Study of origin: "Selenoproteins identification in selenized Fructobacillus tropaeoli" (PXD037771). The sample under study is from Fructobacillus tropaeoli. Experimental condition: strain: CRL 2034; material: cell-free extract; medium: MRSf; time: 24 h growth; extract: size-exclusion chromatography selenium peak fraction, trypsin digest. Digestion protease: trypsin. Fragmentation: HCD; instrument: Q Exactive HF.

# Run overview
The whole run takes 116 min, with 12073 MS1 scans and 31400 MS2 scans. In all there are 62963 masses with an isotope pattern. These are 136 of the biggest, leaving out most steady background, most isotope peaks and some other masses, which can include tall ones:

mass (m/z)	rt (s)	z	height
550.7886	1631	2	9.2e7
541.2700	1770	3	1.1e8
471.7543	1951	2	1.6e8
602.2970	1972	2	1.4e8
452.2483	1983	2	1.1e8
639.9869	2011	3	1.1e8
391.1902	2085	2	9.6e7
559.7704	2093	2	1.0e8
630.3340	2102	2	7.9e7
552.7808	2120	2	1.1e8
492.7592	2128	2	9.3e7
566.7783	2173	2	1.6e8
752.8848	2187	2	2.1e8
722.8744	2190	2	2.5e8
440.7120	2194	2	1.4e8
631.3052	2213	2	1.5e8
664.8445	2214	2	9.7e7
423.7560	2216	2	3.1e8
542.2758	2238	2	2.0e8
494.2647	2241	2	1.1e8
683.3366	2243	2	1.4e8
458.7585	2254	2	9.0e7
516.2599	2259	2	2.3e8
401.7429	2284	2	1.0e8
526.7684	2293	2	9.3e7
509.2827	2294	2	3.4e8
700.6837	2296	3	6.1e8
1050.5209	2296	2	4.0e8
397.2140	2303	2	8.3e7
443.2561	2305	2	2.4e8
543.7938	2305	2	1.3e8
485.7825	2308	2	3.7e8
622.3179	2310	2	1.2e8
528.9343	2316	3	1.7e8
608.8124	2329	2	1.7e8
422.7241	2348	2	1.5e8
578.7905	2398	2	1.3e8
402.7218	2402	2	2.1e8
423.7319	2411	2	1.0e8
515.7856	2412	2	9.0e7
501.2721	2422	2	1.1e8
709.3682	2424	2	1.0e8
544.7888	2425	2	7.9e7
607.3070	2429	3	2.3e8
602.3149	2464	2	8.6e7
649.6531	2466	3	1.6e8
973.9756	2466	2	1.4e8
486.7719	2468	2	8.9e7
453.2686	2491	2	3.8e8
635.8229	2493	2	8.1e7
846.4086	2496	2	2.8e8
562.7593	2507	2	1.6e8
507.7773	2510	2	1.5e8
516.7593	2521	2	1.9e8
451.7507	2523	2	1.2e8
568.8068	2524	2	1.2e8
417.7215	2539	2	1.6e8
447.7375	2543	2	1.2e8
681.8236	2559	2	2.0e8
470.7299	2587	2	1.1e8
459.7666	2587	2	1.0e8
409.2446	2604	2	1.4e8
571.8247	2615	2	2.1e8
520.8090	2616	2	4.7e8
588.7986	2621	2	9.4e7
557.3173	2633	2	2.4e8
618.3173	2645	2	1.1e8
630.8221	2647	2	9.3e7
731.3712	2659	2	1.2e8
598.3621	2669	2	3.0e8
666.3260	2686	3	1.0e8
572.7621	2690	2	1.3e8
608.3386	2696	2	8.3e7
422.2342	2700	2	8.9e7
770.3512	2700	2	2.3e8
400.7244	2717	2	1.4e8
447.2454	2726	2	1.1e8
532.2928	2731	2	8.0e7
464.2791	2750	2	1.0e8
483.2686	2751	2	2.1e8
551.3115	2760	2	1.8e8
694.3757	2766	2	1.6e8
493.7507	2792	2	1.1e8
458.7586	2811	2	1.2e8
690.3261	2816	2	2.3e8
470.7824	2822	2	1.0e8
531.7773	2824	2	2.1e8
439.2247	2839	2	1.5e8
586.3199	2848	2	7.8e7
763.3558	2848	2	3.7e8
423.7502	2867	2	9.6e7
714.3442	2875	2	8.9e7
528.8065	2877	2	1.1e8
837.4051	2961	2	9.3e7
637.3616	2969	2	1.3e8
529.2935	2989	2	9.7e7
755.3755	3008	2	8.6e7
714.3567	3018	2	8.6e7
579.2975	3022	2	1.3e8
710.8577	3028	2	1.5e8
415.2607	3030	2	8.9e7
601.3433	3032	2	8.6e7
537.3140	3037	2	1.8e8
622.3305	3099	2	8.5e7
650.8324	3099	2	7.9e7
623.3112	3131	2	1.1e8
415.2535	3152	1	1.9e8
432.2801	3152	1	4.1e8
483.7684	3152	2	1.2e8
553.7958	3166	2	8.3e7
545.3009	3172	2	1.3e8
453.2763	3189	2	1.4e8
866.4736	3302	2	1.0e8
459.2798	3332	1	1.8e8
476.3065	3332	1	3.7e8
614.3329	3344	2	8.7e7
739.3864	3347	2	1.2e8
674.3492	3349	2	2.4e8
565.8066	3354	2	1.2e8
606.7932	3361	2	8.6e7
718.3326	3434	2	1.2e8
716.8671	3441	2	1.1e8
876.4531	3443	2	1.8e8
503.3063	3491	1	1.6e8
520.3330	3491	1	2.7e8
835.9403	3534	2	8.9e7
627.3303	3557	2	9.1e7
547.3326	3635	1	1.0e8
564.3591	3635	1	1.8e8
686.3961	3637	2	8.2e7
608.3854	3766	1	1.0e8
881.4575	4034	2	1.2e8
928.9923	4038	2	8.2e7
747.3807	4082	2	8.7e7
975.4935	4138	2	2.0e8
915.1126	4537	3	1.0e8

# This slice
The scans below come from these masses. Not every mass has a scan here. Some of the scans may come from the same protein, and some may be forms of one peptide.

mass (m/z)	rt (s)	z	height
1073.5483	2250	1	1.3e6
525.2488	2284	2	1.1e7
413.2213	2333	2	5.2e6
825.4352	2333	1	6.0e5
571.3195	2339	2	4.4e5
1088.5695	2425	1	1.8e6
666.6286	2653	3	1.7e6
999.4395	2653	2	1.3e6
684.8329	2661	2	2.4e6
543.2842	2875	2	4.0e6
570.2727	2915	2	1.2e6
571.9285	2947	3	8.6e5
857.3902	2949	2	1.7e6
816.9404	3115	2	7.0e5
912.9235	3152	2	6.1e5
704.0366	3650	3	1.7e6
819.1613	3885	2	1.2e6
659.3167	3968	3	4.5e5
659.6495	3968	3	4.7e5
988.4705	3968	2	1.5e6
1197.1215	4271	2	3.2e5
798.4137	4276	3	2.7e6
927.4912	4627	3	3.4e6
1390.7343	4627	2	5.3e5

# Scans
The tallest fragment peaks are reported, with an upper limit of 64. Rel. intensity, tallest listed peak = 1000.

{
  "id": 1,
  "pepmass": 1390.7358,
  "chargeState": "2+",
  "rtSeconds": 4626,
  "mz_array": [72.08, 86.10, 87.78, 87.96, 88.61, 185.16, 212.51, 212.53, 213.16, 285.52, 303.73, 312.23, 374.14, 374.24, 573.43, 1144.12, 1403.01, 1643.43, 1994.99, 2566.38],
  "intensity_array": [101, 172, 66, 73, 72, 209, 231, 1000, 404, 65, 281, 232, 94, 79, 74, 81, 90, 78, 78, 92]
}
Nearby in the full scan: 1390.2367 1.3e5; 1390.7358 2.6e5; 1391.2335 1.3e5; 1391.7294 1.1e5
Identified fragments: [(374.24, "y3"), (213.16, "b2"), (312.23, "b3"), (185.16, "a2"), (72.08, "V immonium"), (86.10, "L/I immonium")]
Match: LVVLDDDLVDPDTEIPLTEALEINK picked at isotope +1 [0.60]; none of these [0.40]
Source protein: Transcription termination/antitermination protein NusA (nusA, A0ABM9MMN9), if the peptide is right

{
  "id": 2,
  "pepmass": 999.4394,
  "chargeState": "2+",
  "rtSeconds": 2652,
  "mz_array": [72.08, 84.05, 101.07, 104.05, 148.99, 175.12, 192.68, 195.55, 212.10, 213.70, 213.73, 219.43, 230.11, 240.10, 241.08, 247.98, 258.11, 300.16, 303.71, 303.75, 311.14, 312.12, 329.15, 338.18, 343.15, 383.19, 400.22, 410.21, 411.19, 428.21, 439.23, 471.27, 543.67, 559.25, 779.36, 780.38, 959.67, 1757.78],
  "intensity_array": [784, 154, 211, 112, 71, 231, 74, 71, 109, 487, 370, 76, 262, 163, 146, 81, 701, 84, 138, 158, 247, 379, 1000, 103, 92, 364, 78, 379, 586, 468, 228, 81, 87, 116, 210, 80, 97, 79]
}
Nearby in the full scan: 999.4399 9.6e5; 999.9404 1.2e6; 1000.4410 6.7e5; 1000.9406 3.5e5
Identified fragments: [(175.12, "y1"), (338.18, "y2"), (439.23, "y3"), (779.36, "y6"), (258.11, "b2"), (329.15, "b3"), (428.21, "b4"), (559.25, "b5"), (240.10, "b2-H2O"), (241.08, "b2-NH3"), (311.14, "b3-H2O"), (312.12, "b3-NH3"), (410.21, "b4-H2O"), (411.19, "b4-NH3"), (101.07, "a1"), (230.11, "a2"), (400.22, "a4"), (212.10, "internal PN"), (300.16, "internal EAV"), (343.15, "internal MPN"), (72.08, "V immonium"), (84.05, "E-H2O immonium"), (104.05, "M immonium")]
Match: QEAVMTQGDQMPNETYR [0.99]
Source protein: Transcription termination/antitermination protein NusA (nusA, A0ABM9MMN9)

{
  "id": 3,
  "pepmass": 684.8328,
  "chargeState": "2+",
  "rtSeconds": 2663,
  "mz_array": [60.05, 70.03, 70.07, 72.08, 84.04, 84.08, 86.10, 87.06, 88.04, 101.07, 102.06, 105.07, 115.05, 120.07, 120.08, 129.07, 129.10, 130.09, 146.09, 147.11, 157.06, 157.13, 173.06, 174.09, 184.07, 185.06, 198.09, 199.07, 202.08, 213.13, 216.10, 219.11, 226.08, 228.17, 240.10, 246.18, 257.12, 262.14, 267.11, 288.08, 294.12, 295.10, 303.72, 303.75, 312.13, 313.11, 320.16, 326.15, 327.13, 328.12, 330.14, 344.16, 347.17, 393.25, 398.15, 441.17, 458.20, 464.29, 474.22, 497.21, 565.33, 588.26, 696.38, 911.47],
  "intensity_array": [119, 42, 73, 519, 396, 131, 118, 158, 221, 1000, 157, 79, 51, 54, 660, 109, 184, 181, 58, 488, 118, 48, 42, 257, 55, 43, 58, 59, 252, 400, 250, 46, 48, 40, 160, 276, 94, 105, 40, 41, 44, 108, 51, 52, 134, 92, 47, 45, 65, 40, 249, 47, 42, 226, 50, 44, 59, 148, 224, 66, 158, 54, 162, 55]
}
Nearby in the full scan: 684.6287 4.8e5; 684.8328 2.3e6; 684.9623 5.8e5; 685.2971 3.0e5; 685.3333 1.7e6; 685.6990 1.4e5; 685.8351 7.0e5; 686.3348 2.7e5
Identified fragments: [(147.11, "y1"), (246.18, "y2"), (393.25, "y3"), (464.29, "y4"), (565.33, "y5"), (696.38, "y6"), (911.47, "y8"), (202.08, "b2"), (330.14, "b3"), (458.20, "b4"), (129.10, "y1-H2O"), (130.09, "y1-NH3"), (228.17, "y2-H2O"), (184.07, "b2-H2O"), (185.06, "b2-NH3"), (312.13, "b3-H2O"), (313.11, "b3-NH3"), (441.17, "b4-NH3"), (87.06, "a1"), (174.09, "a2"), (198.09, "internal SQ-H2O"), (216.10, "internal SQ"), (219.11, "internal AF"), (257.12, "internal QQ"), (320.16, "internal TAF"), (326.15, "internal SQQ-H2O"), (344.16, "internal SQQ"), (60.05, "S immonium"), (72.08, "V immonium"), (84.04, "Q-NH3 immonium"), (84.08, "K-NH3 immonium"), (101.07, "Q immonium"), (120.08, "F immonium")]
Match: NSQQSQMTAFVK [0.99]
Source protein: DUF3290 domain-containing protein (FTRO_0040540, A0A3F3H128)

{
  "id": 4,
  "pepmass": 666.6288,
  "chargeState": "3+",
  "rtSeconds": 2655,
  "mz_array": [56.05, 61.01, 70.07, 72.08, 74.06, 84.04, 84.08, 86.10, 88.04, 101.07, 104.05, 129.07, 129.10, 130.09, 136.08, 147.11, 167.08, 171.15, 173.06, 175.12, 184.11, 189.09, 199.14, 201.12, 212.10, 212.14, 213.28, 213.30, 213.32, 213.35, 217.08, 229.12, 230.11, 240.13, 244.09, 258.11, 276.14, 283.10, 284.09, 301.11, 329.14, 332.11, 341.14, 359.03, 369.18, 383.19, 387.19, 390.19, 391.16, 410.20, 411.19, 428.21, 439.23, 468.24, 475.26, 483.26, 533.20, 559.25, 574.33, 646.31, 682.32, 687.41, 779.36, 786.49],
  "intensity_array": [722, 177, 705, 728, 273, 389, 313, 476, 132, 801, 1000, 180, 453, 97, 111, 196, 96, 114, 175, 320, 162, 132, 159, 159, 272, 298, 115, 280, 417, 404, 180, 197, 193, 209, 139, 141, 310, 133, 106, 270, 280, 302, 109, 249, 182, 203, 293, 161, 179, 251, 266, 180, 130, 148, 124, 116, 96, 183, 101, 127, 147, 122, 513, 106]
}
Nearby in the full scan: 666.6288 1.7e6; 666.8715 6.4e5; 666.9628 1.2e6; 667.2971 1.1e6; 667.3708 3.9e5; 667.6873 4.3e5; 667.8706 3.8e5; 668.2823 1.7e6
Same neutral mass as scan 2, in a different charge state and at about the same time. Shared peaks include that scan's b2, b3, b4, b5, y1, y3 and y6.
Identified fragments: [(175.12, "y1"), (439.23, "y3"), (682.32, "y5"), (779.36, "y6"), (390.19, "y6²⁺"), (258.11, "b2"), (329.14, "b3"), (428.21, "b4"), (559.25, "b5"), (410.20, "b4-H2O"), (411.19, "b4-NH3"), (101.07, "a1"), (230.11, "a2"), (301.11, "internal QGD"), (341.14, "internal PNE"), (70.07, "P immonium"), (72.08, "V immonium"), (74.06, "T immonium"), (84.04, "E-H2O immonium"), (88.04, "D immonium"), (104.05, "M immonium"), (136.08, "Y immonium")]
Match: QEAVMTQGDQMPNETYR [0.99]
Source protein: Transcription termination/antitermination protein NusA (nusA, A0ABM9MMN9)
Probably mixed in: M[+15.9949]KDGVVLVNVSR (2+), giving b2 276.14, b3 391.16, y4 475.26, y5 574.33, y6 687.41

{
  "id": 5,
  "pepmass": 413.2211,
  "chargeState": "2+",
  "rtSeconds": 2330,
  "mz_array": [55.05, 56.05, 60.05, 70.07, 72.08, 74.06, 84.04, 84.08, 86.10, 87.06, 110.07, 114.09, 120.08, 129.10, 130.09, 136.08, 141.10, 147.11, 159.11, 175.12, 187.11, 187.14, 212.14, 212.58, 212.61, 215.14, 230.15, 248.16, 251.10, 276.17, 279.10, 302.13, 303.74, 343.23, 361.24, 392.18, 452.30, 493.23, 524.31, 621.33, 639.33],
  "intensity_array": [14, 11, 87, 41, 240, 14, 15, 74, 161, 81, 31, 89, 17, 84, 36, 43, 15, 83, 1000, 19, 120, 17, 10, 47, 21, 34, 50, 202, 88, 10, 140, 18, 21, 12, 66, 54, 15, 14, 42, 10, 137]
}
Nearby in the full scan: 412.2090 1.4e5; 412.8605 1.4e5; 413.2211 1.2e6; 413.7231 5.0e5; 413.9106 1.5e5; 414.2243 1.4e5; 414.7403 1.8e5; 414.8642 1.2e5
Identified fragments: [(147.11, "y1"), (248.16, "y2"), (361.24, "y3"), (524.31, "y4"), (639.33, "y5"), (187.11, "b2"), (302.13, "b3"), (129.10, "y1-H2O"), (130.09, "y1-NH3"), (230.15, "y2-H2O"), (343.23, "y3-H2O"), (621.33, "y5-H2O"), (60.05, "a1"), (159.11, "a2"), (187.14, "internal LT-CO"), (215.14, "internal LT"), (251.10, "internal DY-CO"), (279.10, "internal DY"), (392.18, "internal DYL"), (493.23, "internal DYLT"), (72.08, "V immonium"), (74.06, "T immonium"), (84.08, "K-NH3 immonium"), (86.10, "L/I immonium"), (136.08, "Y immonium")]
Match: SVDYLTK [0.99]
Source protein: DUF3290 domain-containing protein (FTRO_0040540, A0A3F3H128)

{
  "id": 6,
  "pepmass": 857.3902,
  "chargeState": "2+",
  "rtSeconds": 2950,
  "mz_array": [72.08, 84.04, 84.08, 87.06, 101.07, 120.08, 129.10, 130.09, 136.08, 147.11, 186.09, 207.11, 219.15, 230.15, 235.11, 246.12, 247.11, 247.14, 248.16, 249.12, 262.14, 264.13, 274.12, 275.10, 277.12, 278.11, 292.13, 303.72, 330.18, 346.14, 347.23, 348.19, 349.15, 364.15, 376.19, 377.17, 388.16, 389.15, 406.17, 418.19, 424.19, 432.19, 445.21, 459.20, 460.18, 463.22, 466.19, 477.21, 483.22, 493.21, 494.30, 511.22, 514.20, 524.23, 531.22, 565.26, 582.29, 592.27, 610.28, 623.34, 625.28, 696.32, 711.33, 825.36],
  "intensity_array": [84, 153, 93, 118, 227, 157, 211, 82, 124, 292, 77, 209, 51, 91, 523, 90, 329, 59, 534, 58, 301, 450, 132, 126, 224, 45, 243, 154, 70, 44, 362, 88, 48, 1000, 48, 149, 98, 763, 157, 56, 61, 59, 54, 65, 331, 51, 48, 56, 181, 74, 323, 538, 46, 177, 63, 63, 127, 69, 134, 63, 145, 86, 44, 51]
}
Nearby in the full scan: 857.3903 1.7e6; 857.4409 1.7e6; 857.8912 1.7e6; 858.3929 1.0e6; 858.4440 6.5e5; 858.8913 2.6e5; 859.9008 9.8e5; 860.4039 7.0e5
Identified fragments: [(147.11, "y1"), (262.14, "y2"), (377.17, "y3"), (524.23, "y4"), (625.28, "y5"), (696.32, "y6"), (825.36, "y7"), (292.13, "b2"), (406.17, "b3"), (477.21, "b4"), (129.10, "y1-H2O"), (130.09, "y1-NH3"), (610.28, "y11-H2O²⁺"), (274.12, "b2-H2O"), (275.10, "b2-NH3"), (388.16, "b3-H2O"), (389.15, "b3-NH3"), (459.20, "b4-H2O"), (460.18, "b4-NH3"), (531.22, "b5-NH3"), (101.07, "a1"), (264.13, "a2"), (186.09, "internal NA"), (249.12, "internal TF"), (278.11, "internal YN"), (346.14, "internal TFD-H2O"), (349.15, "internal YNA"), (364.15, "internal TFD"), (72.08, "V immonium"), (84.04, "E-H2O immonium"), (84.08, "K-NH3 immonium"), (87.06, "N immonium"), (120.08, "F immonium"), (136.08, "Y immonium")]
Match: QYNAAQNVEATFDDK [0.99]
Source protein: Transcription termination/antitermination protein NusA (nusA, A0ABM9MMN9)

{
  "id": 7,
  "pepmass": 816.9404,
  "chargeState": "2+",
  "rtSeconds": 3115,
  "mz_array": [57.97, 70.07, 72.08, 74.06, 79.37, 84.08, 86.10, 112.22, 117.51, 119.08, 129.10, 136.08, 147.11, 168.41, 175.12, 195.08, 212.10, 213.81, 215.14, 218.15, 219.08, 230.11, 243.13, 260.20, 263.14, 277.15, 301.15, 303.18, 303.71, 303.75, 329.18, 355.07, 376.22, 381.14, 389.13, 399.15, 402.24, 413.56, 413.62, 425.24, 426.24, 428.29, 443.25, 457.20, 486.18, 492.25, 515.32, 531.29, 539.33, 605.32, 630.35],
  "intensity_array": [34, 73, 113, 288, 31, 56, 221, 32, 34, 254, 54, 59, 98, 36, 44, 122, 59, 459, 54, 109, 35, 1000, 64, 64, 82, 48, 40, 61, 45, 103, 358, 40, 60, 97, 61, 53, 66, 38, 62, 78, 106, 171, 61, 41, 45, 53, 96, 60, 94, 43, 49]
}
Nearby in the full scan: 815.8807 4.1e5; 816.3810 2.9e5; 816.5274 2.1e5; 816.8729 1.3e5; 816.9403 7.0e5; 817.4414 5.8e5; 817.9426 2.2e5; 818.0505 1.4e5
Identified fragments: [(175.12, "y1"), (303.18, "y2"), (402.24, "y3"), (531.29, "y4"), (630.35, "y5"), (230.11, "b2"), (329.18, "b3"), (492.25, "b4"), (605.32, "b5"), (212.10, "b2-H2O"), (74.06, "a1"), (263.14, "internal VY"), (277.15, "internal YL"), (376.22, "internal VYL"), (72.08, "V immonium"), (86.10, "L/I immonium"), (136.08, "Y immonium")]
Match: TQVYLVNANVEVQR [0.99]
Source protein: DUF3290 domain-containing protein (FTRO_0040540, A0A3F3H128)

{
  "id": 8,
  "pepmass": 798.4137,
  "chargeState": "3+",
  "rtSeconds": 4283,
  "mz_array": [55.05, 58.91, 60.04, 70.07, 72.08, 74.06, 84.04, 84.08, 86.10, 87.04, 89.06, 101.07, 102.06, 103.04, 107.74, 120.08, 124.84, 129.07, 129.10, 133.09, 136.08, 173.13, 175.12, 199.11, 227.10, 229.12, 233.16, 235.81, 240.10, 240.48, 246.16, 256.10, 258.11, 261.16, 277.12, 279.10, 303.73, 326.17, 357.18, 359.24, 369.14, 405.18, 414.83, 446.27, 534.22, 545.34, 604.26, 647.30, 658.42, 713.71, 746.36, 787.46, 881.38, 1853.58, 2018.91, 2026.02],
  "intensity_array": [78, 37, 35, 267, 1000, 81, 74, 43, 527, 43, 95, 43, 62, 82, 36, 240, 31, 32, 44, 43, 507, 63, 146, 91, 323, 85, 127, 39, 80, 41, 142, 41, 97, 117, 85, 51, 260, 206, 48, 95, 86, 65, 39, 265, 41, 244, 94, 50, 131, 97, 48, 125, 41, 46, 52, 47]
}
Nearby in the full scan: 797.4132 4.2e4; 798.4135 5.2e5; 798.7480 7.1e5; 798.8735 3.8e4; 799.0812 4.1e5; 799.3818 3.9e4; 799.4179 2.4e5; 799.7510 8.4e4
Identified fragments: [(175.12, "y1"), (246.16, "y2"), (359.24, "y3"), (446.27, "y4"), (545.34, "y5"), (658.42, "y6"), (787.46, "y7"), (261.16, "b2"), (647.30, "b5"), (746.36, "b6"), (233.16, "a2"), (199.11, "internal PE-CO"), (227.10, "internal PE"), (229.12, "internal EV"), (240.10, "internal EQ-H2O"), (258.11, "internal EQ"), (277.12, "internal FE"), (279.10, "internal YD"), (326.17, "internal EVP"), (534.22, "internal FEQE"), (604.26, "internal PEVYD"), (60.04, "S immonium"), (70.07, "P immonium"), (72.08, "V immonium"), (74.06, "T immonium"), (84.04, "E-H2O immonium"), (86.10, "L/I immonium"), (101.07, "Q immonium"), (102.06, "E immonium"), (120.08, "F immonium"), (136.08, "Y immonium")]
Match: LFEQEVPEVYDGTVEIVSIAR [0.99]
Source protein: Transcription termination/antitermination protein NusA (nusA, A0ABM9MMN9)

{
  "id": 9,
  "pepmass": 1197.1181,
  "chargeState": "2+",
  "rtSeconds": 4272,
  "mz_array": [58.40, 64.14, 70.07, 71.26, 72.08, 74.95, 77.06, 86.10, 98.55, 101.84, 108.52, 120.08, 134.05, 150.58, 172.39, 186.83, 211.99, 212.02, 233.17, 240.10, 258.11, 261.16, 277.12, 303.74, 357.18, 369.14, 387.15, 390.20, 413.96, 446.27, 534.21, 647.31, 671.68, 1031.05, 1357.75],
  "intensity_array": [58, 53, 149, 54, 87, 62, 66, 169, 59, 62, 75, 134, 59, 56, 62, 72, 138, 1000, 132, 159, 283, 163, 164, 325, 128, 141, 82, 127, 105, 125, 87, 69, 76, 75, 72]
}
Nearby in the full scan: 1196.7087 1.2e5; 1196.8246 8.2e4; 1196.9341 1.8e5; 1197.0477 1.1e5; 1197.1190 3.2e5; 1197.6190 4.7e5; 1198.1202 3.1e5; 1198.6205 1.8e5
Same neutral mass as scan 8, at another charge and at about the same time. Shared peaks include that scan's b2, b5 and y4.
Identified fragments: [(446.27, "y4"), (261.16, "b2"), (390.20, "b3"), (647.31, "b5"), (233.17, "a2"), (357.18, "internal QEV"), (387.15, "internal EQE"), (70.07, "P immonium"), (72.08, "V immonium"), (86.10, "L/I immonium"), (120.08, "F immonium")]
Match: LFEQEVPEVYDGTVEIVSIAR [0.60]; none of these [0.40]
Source protein: Transcription termination/antitermination protein NusA (nusA, A0ABM9MMN9), if the peptide is right

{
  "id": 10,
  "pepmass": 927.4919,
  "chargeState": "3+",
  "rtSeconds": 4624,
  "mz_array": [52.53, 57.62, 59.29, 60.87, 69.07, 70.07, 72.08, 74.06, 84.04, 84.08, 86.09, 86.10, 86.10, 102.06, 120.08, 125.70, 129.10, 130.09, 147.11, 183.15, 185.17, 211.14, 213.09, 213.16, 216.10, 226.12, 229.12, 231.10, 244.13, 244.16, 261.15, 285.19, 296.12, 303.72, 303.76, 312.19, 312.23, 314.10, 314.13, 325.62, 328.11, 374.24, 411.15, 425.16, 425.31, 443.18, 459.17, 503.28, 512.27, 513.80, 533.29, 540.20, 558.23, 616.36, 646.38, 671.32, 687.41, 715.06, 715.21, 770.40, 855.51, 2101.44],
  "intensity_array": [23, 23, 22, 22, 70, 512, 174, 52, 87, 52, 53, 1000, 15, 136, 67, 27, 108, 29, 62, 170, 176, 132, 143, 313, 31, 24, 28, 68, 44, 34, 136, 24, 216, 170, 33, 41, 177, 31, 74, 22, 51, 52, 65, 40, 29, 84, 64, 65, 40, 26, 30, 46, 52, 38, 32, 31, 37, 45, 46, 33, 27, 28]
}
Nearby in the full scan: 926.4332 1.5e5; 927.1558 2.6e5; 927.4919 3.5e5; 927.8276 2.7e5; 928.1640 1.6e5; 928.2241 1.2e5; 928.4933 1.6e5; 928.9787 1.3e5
Identified fragments: [(147.11, "y1"), (74.06, "y1²⁺"), (261.15, "y2"), (374.24, "y3"), (503.28, "y4"), (616.36, "y5"), (687.41, "y6"), (213.16, "b2"), (312.23, "b3"), (425.31, "b4"), (770.40, "b7"), (129.10, "y1-H2O"), (130.09, "y1-NH3"), (244.13, "y2-NH3"), (185.17, "a2"), (183.15, "internal IP-CO"), (211.14, "internal IP"), (213.09, "internal DP"), (231.10, "internal TE"), (296.12, "internal PDT-H2O"), (312.19, "internal PLT"), (314.13, "internal PDT"), (328.11, "internal DPD"), (443.18, "internal PDTE"), (459.17, "internal LDDD"), (512.27, "internal PLTEA"), (70.07, "P immonium"), (72.08, "V immonium"), (84.04, "E-H2O immonium"), (84.08, "K-NH3 immonium"), (86.10, "L/I immonium"), (102.06, "E immonium")]
Match: LVVLDDDLVDPDTEIPLTEALEINK picked at isotope +1 [0.90]
Source protein: Transcription termination/antitermination protein NusA (nusA, A0ABM9MMN9)

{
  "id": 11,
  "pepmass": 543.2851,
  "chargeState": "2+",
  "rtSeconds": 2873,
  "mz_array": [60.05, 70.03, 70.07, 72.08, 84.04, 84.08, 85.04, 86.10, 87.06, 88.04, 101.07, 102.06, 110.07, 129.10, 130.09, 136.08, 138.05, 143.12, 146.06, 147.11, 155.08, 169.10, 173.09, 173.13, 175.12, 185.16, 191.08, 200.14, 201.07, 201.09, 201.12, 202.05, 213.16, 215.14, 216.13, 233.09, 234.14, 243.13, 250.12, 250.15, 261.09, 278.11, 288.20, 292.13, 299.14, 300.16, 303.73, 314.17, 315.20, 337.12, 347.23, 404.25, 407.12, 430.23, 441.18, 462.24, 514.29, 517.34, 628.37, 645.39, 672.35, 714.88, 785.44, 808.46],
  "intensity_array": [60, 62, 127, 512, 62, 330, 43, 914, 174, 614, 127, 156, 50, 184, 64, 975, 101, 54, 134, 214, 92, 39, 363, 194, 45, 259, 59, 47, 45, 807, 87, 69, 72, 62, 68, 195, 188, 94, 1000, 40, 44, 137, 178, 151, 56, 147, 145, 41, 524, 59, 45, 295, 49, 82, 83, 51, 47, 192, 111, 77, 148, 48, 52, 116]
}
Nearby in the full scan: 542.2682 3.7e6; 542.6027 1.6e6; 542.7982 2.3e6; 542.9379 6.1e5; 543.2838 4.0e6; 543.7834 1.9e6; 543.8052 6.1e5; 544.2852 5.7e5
Identified fragments: [(147.11, "y1"), (234.14, "y2"), (347.23, "y3"), (404.25, "y4"), (517.34, "y5"), (645.39, "y6"), (808.46, "y7"), (278.11, "b2"), (441.18, "b3"), (129.10, "y1-H2O"), (130.09, "y1-NH3"), (216.13, "y2-H2O"), (628.37, "y6-NH3"), (261.09, "b2-NH3"), (87.06, "a1"), (250.12, "a2"), (173.13, "internal LS-CO"), (201.12, "internal LS"), (292.13, "internal YQ"), (462.24, "internal YQIG"), (60.05, "S immonium"), (84.04, "Q-NH3 immonium"), (84.08, "K-NH3 immonium"), (86.10, "L/I immonium"), (101.07, "Q immonium"), (136.08, "Y immonium")]
Match: NYYQIGLSK [0.99]
Source protein: DUF3290 domain-containing protein (FTRO_0040540, A0A3F3H128)
Probably mixed in: AEVIEIDPAK (2+), giving b2 201.09, b3 300.16, y3 315.20, y4 430.23, y7 785.44

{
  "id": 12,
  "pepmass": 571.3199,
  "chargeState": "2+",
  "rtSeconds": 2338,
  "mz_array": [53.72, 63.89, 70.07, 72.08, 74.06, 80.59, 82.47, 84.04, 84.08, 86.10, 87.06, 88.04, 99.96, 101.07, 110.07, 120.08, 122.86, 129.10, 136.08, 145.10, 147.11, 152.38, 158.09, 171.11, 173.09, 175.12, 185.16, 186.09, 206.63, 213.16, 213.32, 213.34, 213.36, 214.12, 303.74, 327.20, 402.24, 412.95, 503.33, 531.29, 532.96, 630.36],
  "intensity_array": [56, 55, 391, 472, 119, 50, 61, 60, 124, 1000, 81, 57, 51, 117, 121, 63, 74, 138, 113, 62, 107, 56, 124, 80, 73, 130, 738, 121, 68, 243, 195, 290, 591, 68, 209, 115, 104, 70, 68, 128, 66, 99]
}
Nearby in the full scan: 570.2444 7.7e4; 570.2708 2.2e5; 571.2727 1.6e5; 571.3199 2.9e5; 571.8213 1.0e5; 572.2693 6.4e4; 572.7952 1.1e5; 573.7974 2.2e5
Relative to scan 7, the neutral mass is about 491.24 Da lighter. Recurring here: that scan's y1, y3, y4 and y5.
Identified fragments: [(175.12, "y1"), (402.24, "y3"), (531.29, "y4"), (630.36, "y5"), (213.16, "b2"), (327.20, "b3"), (158.09, "y1-NH3"), (185.16, "a2"), (186.09, "internal NA"), (214.12, "internal VN"), (72.08, "V immonium"), (84.04, "E-H2O immonium"), (86.10, "L/I immonium"), (87.06, "N immonium"), (101.07, "Q immonium")]
Match: LVNANVEVQR [0.99]
Source protein: DUF3290 domain-containing protein (FTRO_0040540, A0A3F3H128)

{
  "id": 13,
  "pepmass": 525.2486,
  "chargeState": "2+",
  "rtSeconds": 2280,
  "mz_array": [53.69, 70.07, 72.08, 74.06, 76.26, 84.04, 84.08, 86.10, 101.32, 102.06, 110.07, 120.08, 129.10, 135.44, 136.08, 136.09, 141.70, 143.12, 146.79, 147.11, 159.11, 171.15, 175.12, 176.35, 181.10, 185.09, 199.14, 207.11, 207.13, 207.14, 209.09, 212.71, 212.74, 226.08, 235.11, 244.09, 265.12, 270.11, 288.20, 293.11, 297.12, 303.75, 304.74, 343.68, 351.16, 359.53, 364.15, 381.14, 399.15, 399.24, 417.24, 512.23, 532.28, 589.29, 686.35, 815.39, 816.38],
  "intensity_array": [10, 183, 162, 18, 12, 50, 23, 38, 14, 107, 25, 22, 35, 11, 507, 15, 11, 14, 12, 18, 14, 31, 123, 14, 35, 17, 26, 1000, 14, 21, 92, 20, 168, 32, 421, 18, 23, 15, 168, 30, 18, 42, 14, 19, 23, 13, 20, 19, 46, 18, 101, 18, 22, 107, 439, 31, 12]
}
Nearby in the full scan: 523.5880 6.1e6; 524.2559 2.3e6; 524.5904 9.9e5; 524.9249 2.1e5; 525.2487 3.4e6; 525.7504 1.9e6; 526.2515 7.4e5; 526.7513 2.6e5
Identified fragments: [(175.12, "y1"), (288.20, "y2"), (417.24, "y3"), (532.28, "y4"), (589.29, "y5"), (686.35, "y6"), (343.68, "y6²⁺"), (815.39, "y7"), (235.11, "b2"), (364.15, "b3"), (399.24, "y3-H2O"), (207.11, "a2"), (265.12, "internal YE-CO"), (270.11, "internal PGD"), (293.11, "internal YE"), (399.15, "internal EPGD"), (512.23, "internal PGDEI"), (70.07, "P immonium"), (84.04, "E-H2O immonium"), (86.10, "L/I immonium"), (102.06, "E immonium"), (136.08, "Y immonium")]
Match: AYEPGDEIR [0.99]
Source protein: Transcription termination/antitermination protein NusA (nusA, A0ABM9MMN9)

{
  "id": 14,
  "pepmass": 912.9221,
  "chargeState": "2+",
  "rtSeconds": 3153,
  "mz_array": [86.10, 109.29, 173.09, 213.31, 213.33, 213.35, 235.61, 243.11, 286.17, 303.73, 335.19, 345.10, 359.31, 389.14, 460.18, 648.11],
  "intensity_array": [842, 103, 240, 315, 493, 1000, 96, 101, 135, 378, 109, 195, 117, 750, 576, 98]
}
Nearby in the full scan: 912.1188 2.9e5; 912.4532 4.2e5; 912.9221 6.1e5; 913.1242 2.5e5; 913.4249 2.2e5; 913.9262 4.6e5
Identified fragments: [(389.14, "b3"), (460.18, "b4")]
Match: [-17.0265]-QYNAAQNVEATFDDKK [0.60]; none of these [0.40]
Source protein: Transcription termination/antitermination protein NusA (nusA, A0ABM9MMN9), if the peptide is right

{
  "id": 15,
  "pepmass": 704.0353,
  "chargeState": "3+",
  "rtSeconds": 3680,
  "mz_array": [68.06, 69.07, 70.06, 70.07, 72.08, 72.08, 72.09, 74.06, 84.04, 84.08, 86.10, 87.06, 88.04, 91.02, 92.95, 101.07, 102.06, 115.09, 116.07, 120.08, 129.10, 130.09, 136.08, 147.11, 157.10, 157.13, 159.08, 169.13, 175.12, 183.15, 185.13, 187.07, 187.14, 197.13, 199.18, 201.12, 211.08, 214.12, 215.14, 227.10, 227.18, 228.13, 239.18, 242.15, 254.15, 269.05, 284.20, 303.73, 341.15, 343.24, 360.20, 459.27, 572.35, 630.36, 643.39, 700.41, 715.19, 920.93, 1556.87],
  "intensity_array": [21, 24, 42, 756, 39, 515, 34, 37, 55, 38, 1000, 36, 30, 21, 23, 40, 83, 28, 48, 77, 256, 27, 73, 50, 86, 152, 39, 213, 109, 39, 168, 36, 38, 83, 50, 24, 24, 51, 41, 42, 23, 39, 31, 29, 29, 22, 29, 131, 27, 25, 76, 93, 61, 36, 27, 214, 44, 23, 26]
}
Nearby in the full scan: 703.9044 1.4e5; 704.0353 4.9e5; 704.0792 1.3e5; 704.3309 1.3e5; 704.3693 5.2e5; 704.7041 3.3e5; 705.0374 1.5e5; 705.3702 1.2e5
Identified fragments: [(175.12, "y1"), (360.20, "y3"), (459.27, "y4"), (572.35, "y5"), (643.39, "y6"), (700.41, "y7"), (185.13, "b2"), (284.20, "b3"), (157.13, "a2"), (129.10, "internal VG-CO"), (157.10, "internal VG"), (159.08, "internal DA-CO"), (169.13, "internal PV-CO"), (187.07, "internal DA"), (197.13, "internal PV"), (228.13, "internal VGA"), (254.15, "internal PVG"), (70.07, "P immonium"), (72.08, "V immonium"), (74.06, "T immonium"), (84.04, "Q-NH3 immonium"), (86.10, "L/I immonium"), (88.04, "D immonium"), (101.07, "Q immonium"), (136.08, "Y immonium")]
Match: IAVYTHDADLDPVGALVGQR [0.90]
Source protein: Transcription termination/antitermination protein NusA (nusA, A0ABM9MMN9)

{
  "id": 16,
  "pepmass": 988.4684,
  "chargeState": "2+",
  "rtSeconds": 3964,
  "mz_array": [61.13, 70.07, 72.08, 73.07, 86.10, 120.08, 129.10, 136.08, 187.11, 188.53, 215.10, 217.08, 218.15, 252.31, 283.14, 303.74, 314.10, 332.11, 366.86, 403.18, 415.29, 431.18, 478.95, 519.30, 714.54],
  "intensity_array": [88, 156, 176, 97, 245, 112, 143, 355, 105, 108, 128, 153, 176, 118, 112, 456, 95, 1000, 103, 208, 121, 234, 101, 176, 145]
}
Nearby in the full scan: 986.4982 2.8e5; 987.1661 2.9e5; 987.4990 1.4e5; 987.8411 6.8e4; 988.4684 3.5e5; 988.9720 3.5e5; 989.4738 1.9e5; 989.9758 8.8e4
Identified fragments: [(218.15, "y2"), (519.30, "y5"), (217.08, "b2"), (332.11, "b3"), (431.18, "b4"), (129.10, "y1-H2O"), (314.10, "b3-H2O"), (403.18, "a4"), (187.11, "internal DV-CO"), (215.10, "internal DV"), (72.08, "V immonium"), (86.10, "L/I immonium"), (120.08, "F immonium"), (136.08, "Y immonium")]
Match: TDDVYFNSTSLVDGMIAK [0.90]
Source protein: DUF3290 domain-containing protein (FTRO_0040540, A0A3F3H128)

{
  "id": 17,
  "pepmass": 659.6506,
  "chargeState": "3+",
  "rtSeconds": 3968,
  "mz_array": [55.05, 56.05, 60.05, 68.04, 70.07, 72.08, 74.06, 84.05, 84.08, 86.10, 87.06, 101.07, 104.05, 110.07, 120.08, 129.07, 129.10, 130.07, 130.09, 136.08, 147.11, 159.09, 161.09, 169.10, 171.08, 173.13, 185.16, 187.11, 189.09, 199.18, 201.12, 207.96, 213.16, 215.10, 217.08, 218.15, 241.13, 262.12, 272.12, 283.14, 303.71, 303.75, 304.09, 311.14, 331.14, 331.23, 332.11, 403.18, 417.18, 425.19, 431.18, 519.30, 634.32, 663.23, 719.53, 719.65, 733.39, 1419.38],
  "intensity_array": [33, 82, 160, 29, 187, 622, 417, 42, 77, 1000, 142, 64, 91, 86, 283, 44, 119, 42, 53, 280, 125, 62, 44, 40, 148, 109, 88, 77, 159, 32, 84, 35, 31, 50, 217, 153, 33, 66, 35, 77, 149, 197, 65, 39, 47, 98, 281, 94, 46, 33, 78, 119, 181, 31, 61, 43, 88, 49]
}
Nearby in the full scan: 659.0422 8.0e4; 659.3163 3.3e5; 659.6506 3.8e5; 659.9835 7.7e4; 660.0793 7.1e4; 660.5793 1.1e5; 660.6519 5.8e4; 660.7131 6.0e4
Identified fragments: [(147.11, "y1"), (74.06, "y1²⁺"), (218.15, "y2"), (331.23, "y3"), (519.30, "y5"), (634.32, "y6"), (733.39, "y7"), (217.08, "b2"), (332.11, "b3"), (431.18, "b4"), (129.10, "y1-H2O"), (130.09, "y1-NH3"), (201.12, "y2-NH3"), (189.09, "a2"), (403.18, "a4"), (185.16, "internal LV-CO"), (187.11, "internal DV-CO"), (213.16, "internal LV"), (215.10, "internal DV"), (262.12, "internal FN"), (272.12, "internal VDG"), (283.14, "internal YF-CO"), (304.09, "internal DGM"), (311.14, "internal YF"), (417.18, "internal DGMI"), (60.05, "S immonium"), (72.08, "V immonium"), (84.08, "K-NH3 immonium"), (86.10, "L/I immonium"), (87.06, "N immonium"), (104.05, "M immonium"), (120.08, "F immonium"), (136.08, "Y immonium")]
Match: TDDVYFNSTSLVDGMIAK picked at isotope +1 [0.99]
Source protein: DUF3290 domain-containing protein (FTRO_0040540, A0A3F3H128)

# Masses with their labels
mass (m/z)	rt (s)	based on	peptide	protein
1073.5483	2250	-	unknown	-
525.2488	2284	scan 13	AYEPGDEIR	nusA
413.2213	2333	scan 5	SVDYLTK	DUF3290 domain-containing protein (A0A3F3H128)
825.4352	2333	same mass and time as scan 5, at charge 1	SVDYLTK	DUF3290 domain-containing protein (A0A3F3H128)
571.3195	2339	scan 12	LVNANVEVQR	DUF3290 domain-containing protein (A0A3F3H128)
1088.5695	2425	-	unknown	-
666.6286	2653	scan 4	QEAVMTQGDQMPNETYR	nusA
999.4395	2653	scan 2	QEAVMTQGDQMPNETYR	nusA
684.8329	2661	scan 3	NSQQSQMTAFVK	DUF3290 domain-containing protein (A0A3F3H128)
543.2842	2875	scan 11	NYYQIGLSK	DUF3290 domain-containing protein (A0A3F3H128)
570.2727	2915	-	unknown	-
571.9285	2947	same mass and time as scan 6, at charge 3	QYNAAQNVEATFDDK	nusA
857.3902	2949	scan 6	QYNAAQNVEATFDDK	nusA
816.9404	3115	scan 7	TQVYLVNANVEVQR	DUF3290 domain-containing protein (A0A3F3H128)
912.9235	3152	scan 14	[-17.0265]-QYNAAQNVEATFDDKK (uncertain)	nusA, if the peptide is right
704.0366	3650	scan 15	IAVYTHDADLDPVGALVGQR	nusA
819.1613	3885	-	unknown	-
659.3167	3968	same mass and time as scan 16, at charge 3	TDDVYFNSTSLVDGMIAK	DUF3290 domain-containing protein (A0A3F3H128)
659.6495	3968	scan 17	TDDVYFNSTSLVDGMIAK picked at isotope +1	DUF3290 domain-containing protein (A0A3F3H128)
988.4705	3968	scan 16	TDDVYFNSTSLVDGMIAK	DUF3290 domain-containing protein (A0A3F3H128)
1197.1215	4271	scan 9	LFEQEVPEVYDGTVEIVSIAR (uncertain)	nusA, if the peptide is right
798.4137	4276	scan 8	LFEQEVPEVYDGTVEIVSIAR	nusA
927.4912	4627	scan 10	LVVLDDDLVDPDTEIPLTEALEINK picked at isotope +1	nusA
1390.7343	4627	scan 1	LVVLDDDLVDPDTEIPLTEALEINK picked at isotope +1 (uncertain)	nusA, if the peptide is right

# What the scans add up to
- Scans 2, 4, 6, 8, 10, 13 and 15: 6 peptides of Transcription termination/antitermination protein NusA (nusA, A0ABM9MMN9). These scans cover residues 38-52, 63-96, 160-176, 210-230 and 238-257 of its 390 residues. Scans 1, 9 and 14 may belong here too.
- Scans 3, 5, 7, 11, 12, 16 and 17: 6 peptides of DUF3290 domain-containing protein (FTRO_0040540, A0A3F3H128). These scans cover residues 5-11, 76-87, 97-114, 118-126 and 134-147 of its 147 residues.